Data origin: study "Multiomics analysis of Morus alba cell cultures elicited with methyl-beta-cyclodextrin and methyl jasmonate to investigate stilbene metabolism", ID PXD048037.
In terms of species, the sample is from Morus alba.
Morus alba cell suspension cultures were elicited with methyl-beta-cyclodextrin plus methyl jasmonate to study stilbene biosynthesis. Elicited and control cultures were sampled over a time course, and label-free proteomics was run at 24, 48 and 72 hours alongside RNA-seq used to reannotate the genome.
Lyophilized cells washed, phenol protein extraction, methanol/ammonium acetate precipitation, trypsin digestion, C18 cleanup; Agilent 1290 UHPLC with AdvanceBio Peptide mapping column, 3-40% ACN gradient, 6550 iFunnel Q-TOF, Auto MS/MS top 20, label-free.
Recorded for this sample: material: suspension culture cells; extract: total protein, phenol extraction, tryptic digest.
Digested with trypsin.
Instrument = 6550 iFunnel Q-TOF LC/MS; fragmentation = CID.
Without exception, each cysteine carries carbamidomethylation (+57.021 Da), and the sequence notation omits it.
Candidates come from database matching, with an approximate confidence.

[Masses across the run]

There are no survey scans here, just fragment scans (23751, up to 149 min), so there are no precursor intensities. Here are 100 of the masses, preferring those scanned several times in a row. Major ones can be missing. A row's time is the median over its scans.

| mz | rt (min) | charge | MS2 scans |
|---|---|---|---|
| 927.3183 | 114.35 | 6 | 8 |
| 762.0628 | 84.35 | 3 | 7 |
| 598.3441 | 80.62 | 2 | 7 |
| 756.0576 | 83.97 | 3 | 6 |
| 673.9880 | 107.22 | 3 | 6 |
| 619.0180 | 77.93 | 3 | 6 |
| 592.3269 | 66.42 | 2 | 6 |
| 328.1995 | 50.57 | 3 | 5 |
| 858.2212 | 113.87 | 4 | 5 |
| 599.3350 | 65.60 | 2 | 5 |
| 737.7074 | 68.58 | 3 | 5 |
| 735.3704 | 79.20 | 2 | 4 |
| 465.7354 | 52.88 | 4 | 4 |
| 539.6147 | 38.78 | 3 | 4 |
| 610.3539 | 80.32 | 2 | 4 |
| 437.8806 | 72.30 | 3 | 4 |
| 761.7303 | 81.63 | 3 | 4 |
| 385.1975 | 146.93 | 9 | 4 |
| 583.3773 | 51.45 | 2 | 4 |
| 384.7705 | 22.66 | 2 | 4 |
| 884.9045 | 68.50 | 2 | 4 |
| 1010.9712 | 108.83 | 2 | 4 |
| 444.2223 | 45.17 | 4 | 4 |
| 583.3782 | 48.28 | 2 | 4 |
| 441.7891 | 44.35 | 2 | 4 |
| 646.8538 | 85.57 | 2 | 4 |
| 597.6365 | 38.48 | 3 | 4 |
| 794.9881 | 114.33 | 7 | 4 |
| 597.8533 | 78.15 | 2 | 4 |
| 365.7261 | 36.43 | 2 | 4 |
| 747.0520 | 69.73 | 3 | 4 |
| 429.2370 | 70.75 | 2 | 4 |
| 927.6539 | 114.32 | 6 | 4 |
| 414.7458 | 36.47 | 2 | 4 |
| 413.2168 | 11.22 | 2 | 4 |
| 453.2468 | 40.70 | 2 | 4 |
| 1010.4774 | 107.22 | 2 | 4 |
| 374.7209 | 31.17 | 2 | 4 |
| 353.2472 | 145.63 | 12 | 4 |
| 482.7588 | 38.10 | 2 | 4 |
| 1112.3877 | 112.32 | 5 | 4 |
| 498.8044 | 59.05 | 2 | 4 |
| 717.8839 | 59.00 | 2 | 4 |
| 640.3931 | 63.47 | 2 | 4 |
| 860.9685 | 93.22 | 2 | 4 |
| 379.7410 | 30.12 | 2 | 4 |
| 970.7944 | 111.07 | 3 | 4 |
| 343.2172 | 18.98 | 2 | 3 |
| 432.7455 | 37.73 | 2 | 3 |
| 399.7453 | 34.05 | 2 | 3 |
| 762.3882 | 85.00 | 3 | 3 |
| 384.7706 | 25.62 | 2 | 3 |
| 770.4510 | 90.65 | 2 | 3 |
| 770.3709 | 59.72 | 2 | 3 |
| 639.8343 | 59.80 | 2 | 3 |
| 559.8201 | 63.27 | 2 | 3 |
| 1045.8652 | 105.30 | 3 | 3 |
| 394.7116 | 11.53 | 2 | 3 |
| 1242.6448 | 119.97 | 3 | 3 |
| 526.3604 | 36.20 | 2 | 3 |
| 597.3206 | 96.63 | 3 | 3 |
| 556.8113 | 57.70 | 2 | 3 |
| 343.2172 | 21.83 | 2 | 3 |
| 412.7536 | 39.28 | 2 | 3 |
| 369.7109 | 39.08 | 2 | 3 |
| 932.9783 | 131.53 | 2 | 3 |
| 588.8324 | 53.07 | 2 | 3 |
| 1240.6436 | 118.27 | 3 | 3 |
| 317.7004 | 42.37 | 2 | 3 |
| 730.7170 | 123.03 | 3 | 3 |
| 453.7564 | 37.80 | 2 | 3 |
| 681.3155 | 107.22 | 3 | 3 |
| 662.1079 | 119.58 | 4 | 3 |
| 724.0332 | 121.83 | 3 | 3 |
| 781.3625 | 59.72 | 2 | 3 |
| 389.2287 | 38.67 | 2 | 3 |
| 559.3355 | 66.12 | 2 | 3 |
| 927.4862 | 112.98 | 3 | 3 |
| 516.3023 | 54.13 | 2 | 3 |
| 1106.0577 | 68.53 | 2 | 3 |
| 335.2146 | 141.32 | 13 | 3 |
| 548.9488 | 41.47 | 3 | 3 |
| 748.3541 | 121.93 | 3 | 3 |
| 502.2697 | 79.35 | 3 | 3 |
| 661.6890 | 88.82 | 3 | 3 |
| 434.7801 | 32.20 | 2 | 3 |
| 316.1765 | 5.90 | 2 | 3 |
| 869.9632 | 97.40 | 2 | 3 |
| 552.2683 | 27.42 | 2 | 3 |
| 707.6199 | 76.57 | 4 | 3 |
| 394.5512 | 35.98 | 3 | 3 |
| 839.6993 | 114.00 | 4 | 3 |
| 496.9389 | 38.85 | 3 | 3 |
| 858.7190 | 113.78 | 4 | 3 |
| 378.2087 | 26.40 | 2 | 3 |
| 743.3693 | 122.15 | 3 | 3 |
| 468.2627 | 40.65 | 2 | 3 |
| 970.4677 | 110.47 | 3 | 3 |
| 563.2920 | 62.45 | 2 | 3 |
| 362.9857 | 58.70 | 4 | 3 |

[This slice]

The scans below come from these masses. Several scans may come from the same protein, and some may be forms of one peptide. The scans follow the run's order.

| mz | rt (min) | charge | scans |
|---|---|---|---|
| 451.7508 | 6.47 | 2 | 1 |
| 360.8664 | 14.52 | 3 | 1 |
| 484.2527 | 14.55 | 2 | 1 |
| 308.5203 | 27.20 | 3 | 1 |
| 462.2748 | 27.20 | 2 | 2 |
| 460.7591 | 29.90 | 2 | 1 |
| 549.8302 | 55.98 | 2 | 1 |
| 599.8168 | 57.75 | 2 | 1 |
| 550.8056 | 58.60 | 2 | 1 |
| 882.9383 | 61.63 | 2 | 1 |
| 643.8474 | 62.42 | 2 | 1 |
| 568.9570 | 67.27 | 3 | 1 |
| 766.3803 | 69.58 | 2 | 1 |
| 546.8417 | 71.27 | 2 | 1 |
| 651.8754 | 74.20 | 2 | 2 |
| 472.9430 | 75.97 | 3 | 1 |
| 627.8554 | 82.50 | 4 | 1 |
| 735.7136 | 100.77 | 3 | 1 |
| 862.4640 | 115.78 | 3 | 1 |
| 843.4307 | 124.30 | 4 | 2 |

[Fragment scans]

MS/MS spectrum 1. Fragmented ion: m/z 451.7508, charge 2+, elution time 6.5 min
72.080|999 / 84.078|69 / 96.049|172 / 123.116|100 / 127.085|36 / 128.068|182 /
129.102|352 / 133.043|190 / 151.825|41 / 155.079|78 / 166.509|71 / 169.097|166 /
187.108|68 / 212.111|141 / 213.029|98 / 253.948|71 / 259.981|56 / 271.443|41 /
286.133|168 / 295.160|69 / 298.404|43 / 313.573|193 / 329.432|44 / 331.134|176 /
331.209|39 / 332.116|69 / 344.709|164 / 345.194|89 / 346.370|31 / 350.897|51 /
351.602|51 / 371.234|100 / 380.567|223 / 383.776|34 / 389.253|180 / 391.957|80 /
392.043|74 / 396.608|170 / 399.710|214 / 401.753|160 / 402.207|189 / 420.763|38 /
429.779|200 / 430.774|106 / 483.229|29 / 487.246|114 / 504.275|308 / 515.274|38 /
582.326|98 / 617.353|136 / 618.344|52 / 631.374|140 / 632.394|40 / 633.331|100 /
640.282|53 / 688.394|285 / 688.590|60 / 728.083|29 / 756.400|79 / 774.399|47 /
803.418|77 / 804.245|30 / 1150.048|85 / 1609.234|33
Best hit: VDALDKNK, 0.99
From: Ankyrin repeat domain-containing protein 2 (L484_013768, W9QLS3, Morus notabilis)
Fragment ions: {"72.080": "Imm-V", "129.102": "y1-H2O", "187.108": "a2", "286.133": "b3", "344.709": "y6^2", "389.253": "y3", "402.207": "y7^2", "487.246": "y4-NH3", "504.275": "y4", "617.353": "y5", "688.394": "y6", "756.400": "b7", "803.418": "y7"}

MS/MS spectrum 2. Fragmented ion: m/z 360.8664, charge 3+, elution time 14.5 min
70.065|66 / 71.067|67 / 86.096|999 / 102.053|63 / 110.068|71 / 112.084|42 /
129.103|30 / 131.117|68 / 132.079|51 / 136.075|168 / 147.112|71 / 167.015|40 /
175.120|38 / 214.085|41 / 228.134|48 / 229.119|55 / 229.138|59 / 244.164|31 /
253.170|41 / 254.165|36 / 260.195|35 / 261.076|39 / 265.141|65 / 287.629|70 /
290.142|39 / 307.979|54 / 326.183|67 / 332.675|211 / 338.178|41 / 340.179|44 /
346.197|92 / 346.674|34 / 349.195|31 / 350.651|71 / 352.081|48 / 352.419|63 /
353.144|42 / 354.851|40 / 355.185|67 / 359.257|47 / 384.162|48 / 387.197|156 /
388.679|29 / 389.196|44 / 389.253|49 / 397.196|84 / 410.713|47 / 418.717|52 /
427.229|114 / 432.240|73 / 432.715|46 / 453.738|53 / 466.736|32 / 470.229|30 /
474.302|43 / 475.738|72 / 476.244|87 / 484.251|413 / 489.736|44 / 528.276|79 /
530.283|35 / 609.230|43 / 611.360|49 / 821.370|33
Best hit: LNNQHDVLK, 0.95
From: Ankyrin repeat domain-containing protein 2 (L484_013768, W9QLS3, Morus notabilis)
Fragment ions: {"86.096": "Imm-L/I", "129.103": "y1-H2O", "147.112": "y1", "228.134": "b2", "229.138": "y4-NH3^2", "260.195": "y2", "353.144": "b6-NH3^2", "355.185": "precursor-NH3^3", "418.717": "y7-NH3^2", "427.229": "y7^2", "470.229": "b4", "474.302": "y4", "475.738": "y8-NH3^2", "484.251": "y8^2", "611.360": "y5"}

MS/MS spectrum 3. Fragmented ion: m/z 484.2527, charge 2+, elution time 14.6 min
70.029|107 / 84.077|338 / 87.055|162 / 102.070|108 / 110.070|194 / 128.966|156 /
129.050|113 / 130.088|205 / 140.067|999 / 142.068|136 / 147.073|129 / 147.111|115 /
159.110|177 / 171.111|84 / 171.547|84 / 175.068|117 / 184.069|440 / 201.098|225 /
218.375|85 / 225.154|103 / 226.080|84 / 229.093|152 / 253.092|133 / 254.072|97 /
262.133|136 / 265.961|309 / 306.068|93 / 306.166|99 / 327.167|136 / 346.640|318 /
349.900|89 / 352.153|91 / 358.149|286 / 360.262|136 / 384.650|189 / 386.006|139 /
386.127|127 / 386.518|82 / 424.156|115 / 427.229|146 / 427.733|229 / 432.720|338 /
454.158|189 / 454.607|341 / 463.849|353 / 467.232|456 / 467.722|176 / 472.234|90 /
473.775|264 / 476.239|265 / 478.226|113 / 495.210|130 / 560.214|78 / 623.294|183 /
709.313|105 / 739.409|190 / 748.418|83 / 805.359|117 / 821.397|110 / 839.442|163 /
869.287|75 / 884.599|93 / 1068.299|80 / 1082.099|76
Best hit: none found

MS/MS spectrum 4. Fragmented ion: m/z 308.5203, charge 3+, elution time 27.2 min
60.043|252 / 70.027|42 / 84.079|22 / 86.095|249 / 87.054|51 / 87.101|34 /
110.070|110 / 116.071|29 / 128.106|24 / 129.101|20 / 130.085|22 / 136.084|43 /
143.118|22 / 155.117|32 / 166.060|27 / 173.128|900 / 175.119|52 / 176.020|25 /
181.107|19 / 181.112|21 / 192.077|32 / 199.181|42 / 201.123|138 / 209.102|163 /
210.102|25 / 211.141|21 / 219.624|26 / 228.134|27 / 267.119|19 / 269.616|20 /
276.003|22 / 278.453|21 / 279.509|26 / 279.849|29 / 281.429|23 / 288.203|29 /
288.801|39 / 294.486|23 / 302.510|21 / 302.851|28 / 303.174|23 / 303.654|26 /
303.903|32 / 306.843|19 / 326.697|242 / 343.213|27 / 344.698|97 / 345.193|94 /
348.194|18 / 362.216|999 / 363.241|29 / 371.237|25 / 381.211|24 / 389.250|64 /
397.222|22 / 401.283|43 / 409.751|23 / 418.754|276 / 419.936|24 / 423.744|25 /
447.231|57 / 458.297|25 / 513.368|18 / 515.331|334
Best hit: SLAHGGLIR, 0.99
From: 40S ribosomal protein S12 (L484_013506, W9R0I8, Morus notabilis)
Fragment ions: {"60.043": "a1", "86.095": "Imm-L/I", "110.070": "Imm-H", "173.128": "a2", "175.119": "y1", "181.107": "internal AH-CO", "201.123": "b2", "209.102": "internal AH", "228.134": "internal GGL", "279.509": "y8^3", "288.203": "y2", "326.697": "y6^2", "362.216": "y7^2", "401.283": "y3", "418.754": "y8^2", "515.331": "y5"}

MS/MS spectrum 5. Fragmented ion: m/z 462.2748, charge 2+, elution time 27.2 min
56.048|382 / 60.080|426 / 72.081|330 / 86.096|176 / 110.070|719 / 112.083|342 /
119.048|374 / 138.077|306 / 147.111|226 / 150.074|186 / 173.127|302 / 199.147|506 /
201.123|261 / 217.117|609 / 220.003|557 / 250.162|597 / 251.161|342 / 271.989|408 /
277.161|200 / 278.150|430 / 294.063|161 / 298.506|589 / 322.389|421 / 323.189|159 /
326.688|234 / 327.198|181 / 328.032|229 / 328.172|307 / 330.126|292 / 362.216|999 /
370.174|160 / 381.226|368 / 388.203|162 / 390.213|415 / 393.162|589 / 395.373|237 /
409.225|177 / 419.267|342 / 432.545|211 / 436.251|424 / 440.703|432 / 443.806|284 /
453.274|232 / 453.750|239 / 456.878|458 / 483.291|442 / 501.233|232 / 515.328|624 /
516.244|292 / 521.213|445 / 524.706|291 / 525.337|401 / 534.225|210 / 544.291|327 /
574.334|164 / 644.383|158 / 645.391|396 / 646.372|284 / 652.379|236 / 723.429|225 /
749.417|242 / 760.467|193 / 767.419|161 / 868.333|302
The same neutral mass as scan 4, in a different charge state and at about the same time. Shared peaks include that scan's b2, y5 and y7^2.
Best hit: SLAHGGLIR, 0.95
From: 40S ribosomal protein S12 (L484_013506, W9R0I8, Morus notabilis)
Fragment ions: {"86.096": "Imm-L/I", "110.070": "Imm-H", "173.127": "a2", "201.123": "b2", "362.216": "y7^2", "381.226": "a4", "409.225": "b4", "453.274": "precursor-H2O^2", "515.328": "y5", "652.379": "y6", "723.429": "y7", "749.417": "b8"}

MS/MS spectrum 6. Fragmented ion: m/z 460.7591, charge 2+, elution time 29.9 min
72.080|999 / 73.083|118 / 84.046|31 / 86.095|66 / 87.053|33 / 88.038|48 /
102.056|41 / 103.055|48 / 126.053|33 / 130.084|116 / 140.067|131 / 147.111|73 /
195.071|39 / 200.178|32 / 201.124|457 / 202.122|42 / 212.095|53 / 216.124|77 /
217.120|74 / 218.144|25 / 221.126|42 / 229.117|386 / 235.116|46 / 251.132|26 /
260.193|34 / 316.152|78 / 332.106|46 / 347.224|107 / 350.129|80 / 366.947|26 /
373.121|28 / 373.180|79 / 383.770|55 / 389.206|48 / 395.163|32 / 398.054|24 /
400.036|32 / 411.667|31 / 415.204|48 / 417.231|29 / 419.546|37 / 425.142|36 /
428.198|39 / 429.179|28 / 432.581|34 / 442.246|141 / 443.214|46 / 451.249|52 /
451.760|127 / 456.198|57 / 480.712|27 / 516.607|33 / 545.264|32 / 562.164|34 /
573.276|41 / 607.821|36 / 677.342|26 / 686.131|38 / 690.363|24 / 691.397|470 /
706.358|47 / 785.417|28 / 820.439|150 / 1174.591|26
Best hit: VESSGLSLK picked at isotope +1, 0.98
From: Monothiol glutaredoxin-S15 (L484_005131, W9QF66, Morus notabilis)
Fragment ions: {"72.080": "Imm-V", "73.083": "Imm-V isotope", "86.095": "Imm-L/I", "130.084": "y1-NH3", "147.111": "y1", "201.124": "a2", "229.117": "b2", "260.193": "y2", "316.152": "b3", "347.224": "y3", "451.249": "precursor-H2O^2", "691.397": "y7", "820.439": "y8"}

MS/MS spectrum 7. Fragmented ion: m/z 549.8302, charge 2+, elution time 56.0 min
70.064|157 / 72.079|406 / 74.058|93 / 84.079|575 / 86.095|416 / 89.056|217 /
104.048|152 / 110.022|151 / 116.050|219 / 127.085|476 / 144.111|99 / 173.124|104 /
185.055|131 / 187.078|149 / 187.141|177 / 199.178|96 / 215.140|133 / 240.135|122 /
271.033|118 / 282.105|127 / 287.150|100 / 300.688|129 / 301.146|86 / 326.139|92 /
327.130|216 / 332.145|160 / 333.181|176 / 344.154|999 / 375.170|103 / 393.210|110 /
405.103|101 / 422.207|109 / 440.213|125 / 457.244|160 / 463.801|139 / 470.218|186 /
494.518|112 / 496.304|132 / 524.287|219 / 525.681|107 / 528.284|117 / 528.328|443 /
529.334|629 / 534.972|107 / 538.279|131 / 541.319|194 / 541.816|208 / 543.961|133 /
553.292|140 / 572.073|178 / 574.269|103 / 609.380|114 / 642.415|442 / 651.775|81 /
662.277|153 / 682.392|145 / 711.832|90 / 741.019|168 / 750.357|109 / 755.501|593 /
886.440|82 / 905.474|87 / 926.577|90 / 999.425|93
Best hit: no reliable match

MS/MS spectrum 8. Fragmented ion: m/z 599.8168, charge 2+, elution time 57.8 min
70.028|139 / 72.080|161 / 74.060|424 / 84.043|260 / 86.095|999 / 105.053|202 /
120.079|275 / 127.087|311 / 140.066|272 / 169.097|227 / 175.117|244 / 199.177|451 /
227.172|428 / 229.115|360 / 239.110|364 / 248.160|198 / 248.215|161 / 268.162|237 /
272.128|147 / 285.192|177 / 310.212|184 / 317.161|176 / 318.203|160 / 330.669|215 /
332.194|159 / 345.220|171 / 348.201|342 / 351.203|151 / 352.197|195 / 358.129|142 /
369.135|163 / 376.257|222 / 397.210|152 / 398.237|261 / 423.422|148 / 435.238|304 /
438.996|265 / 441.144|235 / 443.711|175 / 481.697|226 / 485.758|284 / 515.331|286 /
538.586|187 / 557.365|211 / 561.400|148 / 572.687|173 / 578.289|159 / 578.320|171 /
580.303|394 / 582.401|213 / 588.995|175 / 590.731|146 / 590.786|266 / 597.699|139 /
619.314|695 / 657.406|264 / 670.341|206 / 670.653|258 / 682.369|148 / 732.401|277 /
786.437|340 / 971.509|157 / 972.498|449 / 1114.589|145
Best hit: DITHLPFAER, 0.95
From: ACT domain-containing protein (L484_011796, W9S3U2, Morus notabilis)
Fragment ions: {"74.060": "Imm-T", "84.043": "Imm-E-H2O", "86.095": "Imm-L/I", "120.079": "Imm-F", "175.117": "y1", "229.115": "b2", "348.201": "internal HLP", "352.197": "internal ITH", "435.238": "y7^2", "485.758": "y8^2", "580.303": "b5", "619.314": "y5", "732.401": "y6"}

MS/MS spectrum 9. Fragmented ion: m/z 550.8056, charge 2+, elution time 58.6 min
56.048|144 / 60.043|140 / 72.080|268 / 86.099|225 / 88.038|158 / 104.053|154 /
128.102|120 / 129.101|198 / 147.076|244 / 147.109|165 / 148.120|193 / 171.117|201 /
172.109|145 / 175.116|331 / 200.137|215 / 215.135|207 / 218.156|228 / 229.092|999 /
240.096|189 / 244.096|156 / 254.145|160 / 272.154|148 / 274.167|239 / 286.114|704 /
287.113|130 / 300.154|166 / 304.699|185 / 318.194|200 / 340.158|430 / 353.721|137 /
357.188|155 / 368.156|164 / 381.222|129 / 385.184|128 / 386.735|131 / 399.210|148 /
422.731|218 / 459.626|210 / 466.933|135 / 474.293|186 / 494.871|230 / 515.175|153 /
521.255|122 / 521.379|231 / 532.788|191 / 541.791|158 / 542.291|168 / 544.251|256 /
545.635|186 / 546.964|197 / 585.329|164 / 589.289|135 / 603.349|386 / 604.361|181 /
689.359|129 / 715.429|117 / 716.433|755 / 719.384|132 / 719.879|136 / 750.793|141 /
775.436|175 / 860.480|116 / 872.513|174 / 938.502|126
Best hit: NNGVLESLVR, 0.99
From: DJ-1/PfpI domain-containing protein (L484_018673, W9S9W0, Morus notabilis)
Fragment ions: {"72.080": "Imm-V", "86.099": "Imm-L/I", "175.116": "y1", "229.092": "b2", "286.114": "b3", "357.188": "a4", "368.156": "b4-NH3", "385.184": "b4", "541.791": "precursor-H2O^2", "542.291": "precursor-NH3^2", "585.329": "y5-H2O", "603.349": "y5", "716.433": "y6", "872.513": "y8"}

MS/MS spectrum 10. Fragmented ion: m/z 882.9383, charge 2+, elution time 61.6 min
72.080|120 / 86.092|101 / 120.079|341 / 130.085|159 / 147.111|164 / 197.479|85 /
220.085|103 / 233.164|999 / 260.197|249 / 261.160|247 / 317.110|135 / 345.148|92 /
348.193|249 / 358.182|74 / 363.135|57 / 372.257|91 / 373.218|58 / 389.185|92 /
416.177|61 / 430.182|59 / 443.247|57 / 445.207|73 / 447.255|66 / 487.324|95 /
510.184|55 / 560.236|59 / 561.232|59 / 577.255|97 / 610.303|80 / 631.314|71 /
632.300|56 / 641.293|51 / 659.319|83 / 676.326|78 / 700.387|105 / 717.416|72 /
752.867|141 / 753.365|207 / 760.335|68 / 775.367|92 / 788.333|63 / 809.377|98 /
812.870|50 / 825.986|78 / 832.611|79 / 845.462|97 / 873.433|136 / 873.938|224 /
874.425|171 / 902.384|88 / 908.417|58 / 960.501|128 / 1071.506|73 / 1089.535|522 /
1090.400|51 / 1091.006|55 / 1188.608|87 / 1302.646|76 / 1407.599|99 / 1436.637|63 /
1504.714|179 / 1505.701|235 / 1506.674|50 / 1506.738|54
Best hit: FISDNVEDQTEQVLK, 0.99
From: Uncharacterized protein (L484_017847, W9R0G1, Morus notabilis)
Fragment ions: {"72.080": "Imm-V", "120.079": "Imm-F", "130.085": "y1-NH3", "147.111": "y1", "233.164": "a2", "260.197": "y2", "261.160": "b2", "317.110": "internal SDN", "348.193": "b3", "416.177": "internal SDNV", "445.207": "b4-H2O", "487.324": "y4", "560.236": "b5-NH3", "577.255": "b5", "676.326": "b6", "700.387": "y6-NH3", "717.416": "y6", "752.867": "y13^2", "753.365": "y13^2 isotope", "788.333": "b7-NH3", "845.462": "y7", "873.938": "precursor-H2O^2", "874.425": "precursor-NH3^2", "902.384": "b8-H2O", "960.501": "y8", "1089.535": "y9", "1188.608": "y10", "1302.646": "y11", "1504.714": "y13", "1505.701": "b13"}

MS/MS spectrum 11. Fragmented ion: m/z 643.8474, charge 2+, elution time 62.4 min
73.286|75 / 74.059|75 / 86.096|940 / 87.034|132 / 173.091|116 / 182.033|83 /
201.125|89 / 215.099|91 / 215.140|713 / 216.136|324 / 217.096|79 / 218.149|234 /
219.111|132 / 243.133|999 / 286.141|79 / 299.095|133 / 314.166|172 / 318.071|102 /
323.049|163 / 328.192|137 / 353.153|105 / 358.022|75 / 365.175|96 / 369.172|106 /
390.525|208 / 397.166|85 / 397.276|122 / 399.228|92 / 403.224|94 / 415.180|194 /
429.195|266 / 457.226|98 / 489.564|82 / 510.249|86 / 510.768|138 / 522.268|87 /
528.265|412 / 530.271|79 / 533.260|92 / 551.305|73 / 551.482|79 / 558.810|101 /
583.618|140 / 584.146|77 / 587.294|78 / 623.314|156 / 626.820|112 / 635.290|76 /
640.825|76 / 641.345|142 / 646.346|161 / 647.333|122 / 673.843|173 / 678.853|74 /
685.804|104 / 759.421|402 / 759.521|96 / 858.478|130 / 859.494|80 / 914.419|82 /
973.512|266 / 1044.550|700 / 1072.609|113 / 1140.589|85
Best hit: LEADVILDEAAK, 0.99
From: DJ-1/PfpI domain-containing protein (L484_018673, W9S9W0, Morus notabilis)
Fragment ions: {"86.096": "Imm-L/I", "201.125": "y2-NH3", "215.140": "a2", "218.149": "y2", "243.133": "b2", "314.166": "b3", "415.180": "internal EADV", "429.195": "b4", "510.249": "b5-H2O", "528.265": "b5", "533.260": "y5", "587.294": "y11^2", "641.345": "b6", "646.346": "y6", "759.421": "y7", "858.478": "y8", "973.512": "y9", "1044.550": "y10", "1140.589": "b11"}

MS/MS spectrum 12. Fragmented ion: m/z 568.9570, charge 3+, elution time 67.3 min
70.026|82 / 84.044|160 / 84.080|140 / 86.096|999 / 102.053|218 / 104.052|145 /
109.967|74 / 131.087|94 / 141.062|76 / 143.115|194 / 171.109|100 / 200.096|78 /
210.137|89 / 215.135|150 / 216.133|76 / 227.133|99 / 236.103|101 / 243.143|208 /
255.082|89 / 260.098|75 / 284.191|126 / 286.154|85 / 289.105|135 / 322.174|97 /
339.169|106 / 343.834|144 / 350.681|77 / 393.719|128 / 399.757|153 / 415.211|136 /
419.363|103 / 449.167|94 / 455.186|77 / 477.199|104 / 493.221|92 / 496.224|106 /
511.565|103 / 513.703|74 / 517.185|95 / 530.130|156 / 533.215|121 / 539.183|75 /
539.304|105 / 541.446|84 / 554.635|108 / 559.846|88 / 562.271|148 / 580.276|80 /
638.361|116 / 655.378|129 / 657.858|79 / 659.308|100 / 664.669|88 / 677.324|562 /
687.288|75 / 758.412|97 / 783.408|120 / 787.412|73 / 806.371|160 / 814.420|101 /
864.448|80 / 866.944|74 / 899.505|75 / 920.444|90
Best hit: VAAK[Carbamyl]LEMLEPCSSVK, 0.30 or [Carbamyl]-VAAKLEMLEPCSSVK, 0.05
Positional isomers that this scan does not fully resolve.
From: Cysteine synthase (L484_006184, W9QVD8, Morus notabilis), if the peptide is right
Fragment ions (first sequence): {"84.044": "Imm-E-H2O", "84.080": "Imm-K-NH3", "86.096": "Imm-L/I", "104.052": "Imm-M", "143.115": "a2", "171.109": "b2", "339.169": "y6^2", "393.719": "b7^2", "562.271": "y5-H2O", "580.276": "y5", "655.378": "b6", "677.324": "y6", "806.371": "y7", "899.505": "b8"}

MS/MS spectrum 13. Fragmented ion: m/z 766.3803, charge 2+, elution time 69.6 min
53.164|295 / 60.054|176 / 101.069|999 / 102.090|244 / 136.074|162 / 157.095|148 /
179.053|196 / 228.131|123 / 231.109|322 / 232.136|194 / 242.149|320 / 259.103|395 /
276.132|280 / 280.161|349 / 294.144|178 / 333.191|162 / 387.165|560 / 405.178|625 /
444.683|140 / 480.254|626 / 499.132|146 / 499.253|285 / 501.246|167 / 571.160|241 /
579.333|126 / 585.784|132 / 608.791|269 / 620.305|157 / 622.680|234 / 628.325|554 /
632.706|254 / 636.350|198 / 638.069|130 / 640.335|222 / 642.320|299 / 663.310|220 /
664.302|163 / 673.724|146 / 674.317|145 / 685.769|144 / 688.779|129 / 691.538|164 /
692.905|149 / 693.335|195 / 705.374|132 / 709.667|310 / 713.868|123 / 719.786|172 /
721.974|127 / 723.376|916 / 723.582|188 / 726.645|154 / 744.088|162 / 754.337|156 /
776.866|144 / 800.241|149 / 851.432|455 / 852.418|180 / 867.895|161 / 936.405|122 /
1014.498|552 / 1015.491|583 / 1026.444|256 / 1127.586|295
Best hit: EFQLYQSGVFTGR, 0.99
From: Cysteine proteinase RD21a (L484_027445, W9RY43, Morus notabilis)
Fragment ions: {"136.074": "Imm-Y", "232.136": "y2", "259.103": "b2-H2O", "333.191": "y3", "387.165": "b3-H2O", "405.178": "b3", "480.254": "y4", "579.333": "y5", "628.325": "y11^2", "636.350": "y6", "663.310": "b5-H2O", "664.302": "b5-NH3", "693.335": "y12-NH3^2", "705.374": "y7-H2O", "723.376": "y7", "851.432": "y8", "936.405": "b8-NH3", "1014.498": "y9", "1127.586": "y10"}

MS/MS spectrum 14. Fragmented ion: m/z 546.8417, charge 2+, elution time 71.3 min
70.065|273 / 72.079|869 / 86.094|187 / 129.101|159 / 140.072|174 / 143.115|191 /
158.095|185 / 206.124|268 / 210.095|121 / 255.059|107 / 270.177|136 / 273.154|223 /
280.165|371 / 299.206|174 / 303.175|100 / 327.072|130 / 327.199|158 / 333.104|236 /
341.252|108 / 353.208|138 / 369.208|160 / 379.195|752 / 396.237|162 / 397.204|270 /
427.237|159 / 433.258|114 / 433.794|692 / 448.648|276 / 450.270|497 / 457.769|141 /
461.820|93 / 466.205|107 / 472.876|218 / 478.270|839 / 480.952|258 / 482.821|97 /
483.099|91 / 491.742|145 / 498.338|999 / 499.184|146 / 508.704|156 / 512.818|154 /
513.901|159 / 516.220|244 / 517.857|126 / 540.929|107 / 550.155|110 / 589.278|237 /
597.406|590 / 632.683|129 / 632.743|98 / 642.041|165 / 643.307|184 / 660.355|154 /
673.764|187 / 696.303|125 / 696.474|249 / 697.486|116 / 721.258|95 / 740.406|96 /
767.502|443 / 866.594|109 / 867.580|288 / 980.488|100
Best hit: EPVAVVPILR, 0.99
From: uracil phosphoribosyltransferase (L484_016969, W9QG49, Morus notabilis)
Fragment ions: {"70.065": "Imm-P", "72.079": "Imm-V", "86.094": "Imm-L/I", "158.095": "y1-NH3", "299.206": "y5^2", "369.208": "a4", "379.195": "b4-H2O", "397.204": "b4", "433.794": "y8^2", "478.270": "b5-H2O", "498.338": "y4", "597.406": "y5", "696.474": "y6", "767.502": "y7"}

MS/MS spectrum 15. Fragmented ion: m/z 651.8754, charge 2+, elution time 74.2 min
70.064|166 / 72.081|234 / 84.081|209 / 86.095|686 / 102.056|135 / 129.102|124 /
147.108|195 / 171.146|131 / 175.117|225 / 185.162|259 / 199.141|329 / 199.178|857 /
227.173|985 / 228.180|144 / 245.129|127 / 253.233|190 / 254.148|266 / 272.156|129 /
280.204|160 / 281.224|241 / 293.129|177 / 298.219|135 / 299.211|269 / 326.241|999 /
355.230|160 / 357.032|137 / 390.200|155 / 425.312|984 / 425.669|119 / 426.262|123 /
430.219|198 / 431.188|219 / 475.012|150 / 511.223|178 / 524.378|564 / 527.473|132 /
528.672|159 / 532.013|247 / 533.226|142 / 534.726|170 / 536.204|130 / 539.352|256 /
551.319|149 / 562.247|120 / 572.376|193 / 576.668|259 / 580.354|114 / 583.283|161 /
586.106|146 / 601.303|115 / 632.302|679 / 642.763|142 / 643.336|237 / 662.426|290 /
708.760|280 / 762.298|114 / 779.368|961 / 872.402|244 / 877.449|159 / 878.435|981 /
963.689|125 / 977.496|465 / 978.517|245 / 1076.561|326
Best hit: LIVVVFPSSGER, 0.99
From: a variant or close relative of Cysteine synthase (L484_006184, W9QVD8, Morus notabilis)
Fragment ions: {"70.064": "Imm-P", "72.081": "Imm-V", "86.095": "Imm-L/I", "102.056": "Imm-E", "175.117": "y1", "199.141": "internal VV", "199.178": "a2", "227.173": "b2", "245.129": "internal FP", "326.241": "b3", "425.312": "b4", "431.188": "y4-NH3", "524.378": "b5", "632.302": "y6", "779.368": "y7", "878.435": "y8", "977.496": "y9", "1076.561": "y10"}

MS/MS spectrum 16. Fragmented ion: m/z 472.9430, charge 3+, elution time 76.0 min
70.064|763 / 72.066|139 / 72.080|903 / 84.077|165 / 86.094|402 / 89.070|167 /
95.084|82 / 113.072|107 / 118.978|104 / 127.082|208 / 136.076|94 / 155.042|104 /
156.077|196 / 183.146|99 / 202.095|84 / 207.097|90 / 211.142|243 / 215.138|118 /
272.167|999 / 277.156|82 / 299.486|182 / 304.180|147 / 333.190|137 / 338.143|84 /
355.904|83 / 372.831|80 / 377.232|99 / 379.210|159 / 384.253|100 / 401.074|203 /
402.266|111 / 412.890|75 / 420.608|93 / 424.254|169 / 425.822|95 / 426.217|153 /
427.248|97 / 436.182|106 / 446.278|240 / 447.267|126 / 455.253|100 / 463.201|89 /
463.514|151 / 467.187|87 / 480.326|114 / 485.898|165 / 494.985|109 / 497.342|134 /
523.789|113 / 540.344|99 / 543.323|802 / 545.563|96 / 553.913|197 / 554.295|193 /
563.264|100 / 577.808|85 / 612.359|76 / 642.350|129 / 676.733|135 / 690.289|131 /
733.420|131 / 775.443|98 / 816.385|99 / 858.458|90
Best hit: VLK[Carbamyl]LYDVPLSAR, 0.65 or [Carbamyl]-VLKLYDVPLSAR, 0.25
Positional isomers that this scan does not fully resolve.
From: Monothiol glutaredoxin-S15 (L484_005131, W9QF66, Morus notabilis)
Fragment ions (first sequence): {"70.064": "Imm-P", "72.080": "Imm-V", "86.094": "Imm-L/I", "136.076": "Imm-Y", "272.167": "y5^2", "277.156": "internal LY", "333.190": "y3", "379.210": "y7^2", "384.253": "b3", "446.278": "y4", "480.326": "b4-NH3", "497.342": "b4", "543.323": "y5", "775.443": "b6"}

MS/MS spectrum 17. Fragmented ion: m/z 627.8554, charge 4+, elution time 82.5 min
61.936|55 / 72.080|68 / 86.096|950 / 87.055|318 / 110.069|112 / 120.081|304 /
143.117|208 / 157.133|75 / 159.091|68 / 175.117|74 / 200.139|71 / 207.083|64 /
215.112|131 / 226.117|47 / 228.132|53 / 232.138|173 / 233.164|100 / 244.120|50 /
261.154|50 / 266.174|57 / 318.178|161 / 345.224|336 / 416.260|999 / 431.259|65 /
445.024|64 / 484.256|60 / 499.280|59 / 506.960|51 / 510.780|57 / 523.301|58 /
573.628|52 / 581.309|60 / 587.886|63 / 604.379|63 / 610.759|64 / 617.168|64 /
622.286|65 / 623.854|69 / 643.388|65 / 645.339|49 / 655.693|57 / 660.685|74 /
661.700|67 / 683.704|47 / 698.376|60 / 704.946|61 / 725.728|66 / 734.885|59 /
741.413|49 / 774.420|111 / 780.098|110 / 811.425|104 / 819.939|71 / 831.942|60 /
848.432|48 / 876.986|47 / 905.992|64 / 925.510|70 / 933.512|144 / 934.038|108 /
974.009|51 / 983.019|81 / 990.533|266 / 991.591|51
Best hit: GLFIIDKE[Methyl]GVIQHSTVNNLAIGR, 0.50 or GLFIIDK[Methyl]EGVIQHSTVNNLAIGR, 0.15 or GLFIID[Methyl]KEGVIQHSTVNNLAIGR, 0.15
Positional isomers that this scan does not fully resolve.
From: thioredoxin-dependent peroxiredoxin (L484_018842, W9S0A5, Morus notabilis)
Fragment ions (first sequence): {"72.080": "Imm-V", "86.096": "Imm-L/I", "87.055": "Imm-N", "110.069": "Imm-H", "120.081": "Imm-F", "143.117": "a2", "175.117": "y1", "200.139": "internal NL-CO", "215.112": "y2-NH3", "228.132": "internal NL", "232.138": "y2", "318.178": "b3", "345.224": "y3", "416.260": "y4", "431.259": "b4", "643.388": "y6", "655.693": "y18^3", "660.685": "b18^3", "698.376": "b19^3", "780.098": "y21^3", "925.510": "y17^2", "933.512": "b17^2", "974.009": "y18-H2O^2", "983.019": "y18^2", "990.533": "b18^2"}

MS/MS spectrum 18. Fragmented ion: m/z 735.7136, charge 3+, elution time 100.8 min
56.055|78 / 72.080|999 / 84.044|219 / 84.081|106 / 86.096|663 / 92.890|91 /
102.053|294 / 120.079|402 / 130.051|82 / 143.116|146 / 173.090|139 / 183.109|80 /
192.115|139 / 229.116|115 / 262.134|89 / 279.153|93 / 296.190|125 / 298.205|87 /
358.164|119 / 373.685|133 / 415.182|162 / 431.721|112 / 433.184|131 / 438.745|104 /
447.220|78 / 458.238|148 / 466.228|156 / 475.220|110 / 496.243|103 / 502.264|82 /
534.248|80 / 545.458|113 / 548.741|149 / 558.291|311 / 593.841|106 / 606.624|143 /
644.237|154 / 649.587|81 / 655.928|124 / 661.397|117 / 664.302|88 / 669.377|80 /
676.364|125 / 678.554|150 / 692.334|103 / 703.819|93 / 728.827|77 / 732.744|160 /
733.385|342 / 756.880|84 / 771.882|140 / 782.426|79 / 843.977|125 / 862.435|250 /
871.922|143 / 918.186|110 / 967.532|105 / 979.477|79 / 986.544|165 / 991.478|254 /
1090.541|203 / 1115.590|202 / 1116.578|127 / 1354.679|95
Best hit: LLAHFSLFGEVEEGPLGFDK, 0.90
From: Uncharacterized RNA-binding protein (L484_018683, W9S9W6, Morus notabilis)
Fragment ions: {"72.080": "Imm-V", "84.044": "Imm-E-H2O", "84.081": "Imm-K-NH3", "86.096": "Imm-L/I", "120.079": "Imm-F", "229.116": "internal EV", "358.164": "internal EVE", "415.182": "internal GEVE", "431.721": "y8^2", "466.228": "y4", "496.243": "y9^2", "558.291": "b10^2", "669.377": "b6", "676.364": "y6", "703.819": "y13-NH3^2", "733.385": "y7", "862.435": "y8", "986.544": "b9", "991.478": "y9", "1090.541": "y10", "1115.590": "b10"}

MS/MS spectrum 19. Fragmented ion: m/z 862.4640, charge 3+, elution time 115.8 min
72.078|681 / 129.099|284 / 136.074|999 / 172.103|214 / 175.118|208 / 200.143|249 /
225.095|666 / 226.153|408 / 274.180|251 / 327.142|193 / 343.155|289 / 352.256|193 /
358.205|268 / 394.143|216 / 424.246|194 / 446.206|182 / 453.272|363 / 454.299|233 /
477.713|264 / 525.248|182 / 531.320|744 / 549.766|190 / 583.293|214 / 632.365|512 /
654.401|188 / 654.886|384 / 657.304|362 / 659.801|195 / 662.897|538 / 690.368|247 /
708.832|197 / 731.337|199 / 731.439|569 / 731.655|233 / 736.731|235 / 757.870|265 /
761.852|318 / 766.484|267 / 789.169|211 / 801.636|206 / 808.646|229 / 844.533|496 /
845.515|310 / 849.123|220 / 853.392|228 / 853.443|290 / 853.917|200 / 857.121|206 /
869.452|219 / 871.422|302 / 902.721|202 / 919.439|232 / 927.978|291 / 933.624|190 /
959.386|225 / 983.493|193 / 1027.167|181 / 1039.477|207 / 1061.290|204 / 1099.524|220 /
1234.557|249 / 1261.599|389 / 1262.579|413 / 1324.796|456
Best hit: SHTLSMLVNDYPGVLNIVTGVISR, 0.99
From: ACT domain-containing protein (L484_011796, W9S3U2, Morus notabilis)
Fragment ions: {"72.078": "Imm-V", "136.074": "Imm-Y", "175.118": "y1", "225.095": "b2", "358.205": "y3-NH3", "531.320": "y5", "549.766": "b10^2", "632.365": "y6", "654.401": "y13-NH3^2", "657.304": "b6", "662.897": "y13^2", "731.439": "y7", "757.870": "b14^2", "844.533": "y8", "869.452": "b8", "871.422": "b16^2", "927.978": "b17^2", "983.493": "b9", "1261.599": "b11", "1324.796": "y13"}

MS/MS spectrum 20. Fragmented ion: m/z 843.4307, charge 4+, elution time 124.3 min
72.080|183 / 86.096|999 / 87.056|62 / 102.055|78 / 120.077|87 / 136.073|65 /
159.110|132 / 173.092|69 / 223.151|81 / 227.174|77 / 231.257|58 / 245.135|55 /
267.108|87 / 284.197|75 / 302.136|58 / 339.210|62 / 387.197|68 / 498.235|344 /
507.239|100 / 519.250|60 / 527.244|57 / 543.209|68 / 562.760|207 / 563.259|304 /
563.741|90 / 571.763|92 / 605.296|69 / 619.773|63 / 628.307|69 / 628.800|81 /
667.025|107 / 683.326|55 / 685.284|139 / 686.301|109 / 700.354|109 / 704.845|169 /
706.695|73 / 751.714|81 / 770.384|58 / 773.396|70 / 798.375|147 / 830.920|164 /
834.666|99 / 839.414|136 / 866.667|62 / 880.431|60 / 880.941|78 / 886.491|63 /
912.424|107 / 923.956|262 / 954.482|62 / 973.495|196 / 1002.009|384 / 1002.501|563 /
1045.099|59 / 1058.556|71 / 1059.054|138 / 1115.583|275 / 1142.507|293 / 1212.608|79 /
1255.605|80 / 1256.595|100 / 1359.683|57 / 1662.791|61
Best hit: HEEFAALNTEILGVSVDSVFSHLAWVQTDR, 0.90
From: thioredoxin-dependent peroxiredoxin (L484_018842, W9S0A5, Morus notabilis)
Fragment ions: {"72.080": "Imm-V", "86.096": "Imm-L/I", "87.056": "Imm-N", "102.055": "Imm-E", "227.174": "internal IL", "267.108": "b2", "284.197": "internal ILG", "302.136": "internal SVD", "498.235": "b9-H2O^2", "507.239": "b9^2", "519.250": "y4", "562.760": "b10-H2O^2", "571.763": "b10^2", "628.307": "b11^2", "685.284": "b6", "704.845": "b13-NH3^2", "770.384": "a7", "773.396": "y13^2", "798.375": "b7", "830.920": "y14^2", "880.431": "y15^2", "912.424": "b8", "923.956": "y16^2", "973.495": "y17^2", "1002.009": "y18^2", "1058.556": "y19^2", "1059.054": "y19^2 isotope", "1142.507": "b10", "1212.608": "y10", "1255.605": "b11", "1359.683": "y11"}

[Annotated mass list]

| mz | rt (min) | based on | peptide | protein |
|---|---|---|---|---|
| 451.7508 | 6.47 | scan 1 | VDALDKNK | Ankyrin repeat domain-containing protein 2 (W9QLS3) |
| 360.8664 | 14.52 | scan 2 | LNNQHDVLK | Ankyrin repeat domain-containing protein 2 (W9QLS3) |
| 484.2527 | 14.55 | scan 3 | not assigned | - |
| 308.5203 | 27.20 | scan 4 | SLAHGGLIR | 40S ribosomal protein S12 (W9R0I8) |
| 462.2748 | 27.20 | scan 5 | SLAHGGLIR | 40S ribosomal protein S12 (W9R0I8) |
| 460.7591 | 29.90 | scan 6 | VESSGLSLK picked at isotope +1 | Monothiol glutaredoxin-S15 (W9QF66) |
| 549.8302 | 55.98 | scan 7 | not assigned | - |
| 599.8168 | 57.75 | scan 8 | DITHLPFAER | ACT domain-containing protein (W9S3U2) |
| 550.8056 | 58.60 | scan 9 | NNGVLESLVR | DJ-1/PfpI domain-containing protein (W9S9W0) |
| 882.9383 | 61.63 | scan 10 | FISDNVEDQTEQVLK | Uncharacterized protein (W9R0G1) |
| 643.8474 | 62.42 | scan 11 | LEADVILDEAAK | DJ-1/PfpI domain-containing protein (W9S9W0) |
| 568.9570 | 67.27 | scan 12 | VAAK[Carbamyl]LEMLEPCSSVK (only a guess) | Cysteine synthase (W9QVD8), if the peptide is right |
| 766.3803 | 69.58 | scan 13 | EFQLYQSGVFTGR | Cysteine proteinase RD21a (W9RY43) |
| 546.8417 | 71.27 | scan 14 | EPVAVVPILR | uracil phosphoribosyltransferase (W9QG49) |
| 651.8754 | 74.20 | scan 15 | LIVVVFPSSGER | a variant or close relative of Cysteine synthase (W9QVD8) |
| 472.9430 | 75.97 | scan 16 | VLK[Carbamyl]LYDVPLSAR (site uncertain) | Monothiol glutaredoxin-S15 (W9QF66) |
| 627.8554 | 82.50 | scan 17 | GLFIIDKE[Methyl]GVIQHSTVNNLAIGR (site uncertain) | thioredoxin-dependent peroxiredoxin (W9S0A5) |
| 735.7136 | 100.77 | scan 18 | LLAHFSLFGEVEEGPLGFDK | Uncharacterized RNA-binding protein (W9S9W6) |
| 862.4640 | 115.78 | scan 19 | SHTLSMLVNDYPGVLNIVTGVISR | ACT domain-containing protein (W9S3U2) |
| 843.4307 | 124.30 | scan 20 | HEEFAALNTEILGVSVDSVFSHLAWVQTDR | thioredoxin-dependent peroxiredoxin (W9S0A5) |

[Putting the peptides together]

- Scans 1 and 2: 2 peptides of Ankyrin repeat domain-containing protein 2 (L484_013768, W9QLS3, Morus notabilis). These scans cover residues 365-372 and 414-422 of its 430 residues.
- Scans 6 and 16: 2 peptides of Monothiol glutaredoxin-S15 (L484_005131, W9QF66, Morus notabilis). These scans cover residues 55-63 and 97-108 of its 201 residues.
- Scans 8 and 19: 2 peptides of ACT domain-containing protein (L484_011796, W9S3U2, Morus notabilis). These scans cover residues 328-351 and 413-422 of its 512 residues.
- Scans 9 and 11: 2 peptides of DJ-1/PfpI domain-containing protein (L484_018673, W9S9W0, Morus notabilis). These scans cover residues 85-94 and 260-271 of its 395 residues.
- Scans 17 and 20: 2 peptides of thioredoxin-dependent peroxiredoxin (L484_018842, W9S0A5, Morus notabilis). These scans cover residues 127-156 and 193-215 of its 263 residues.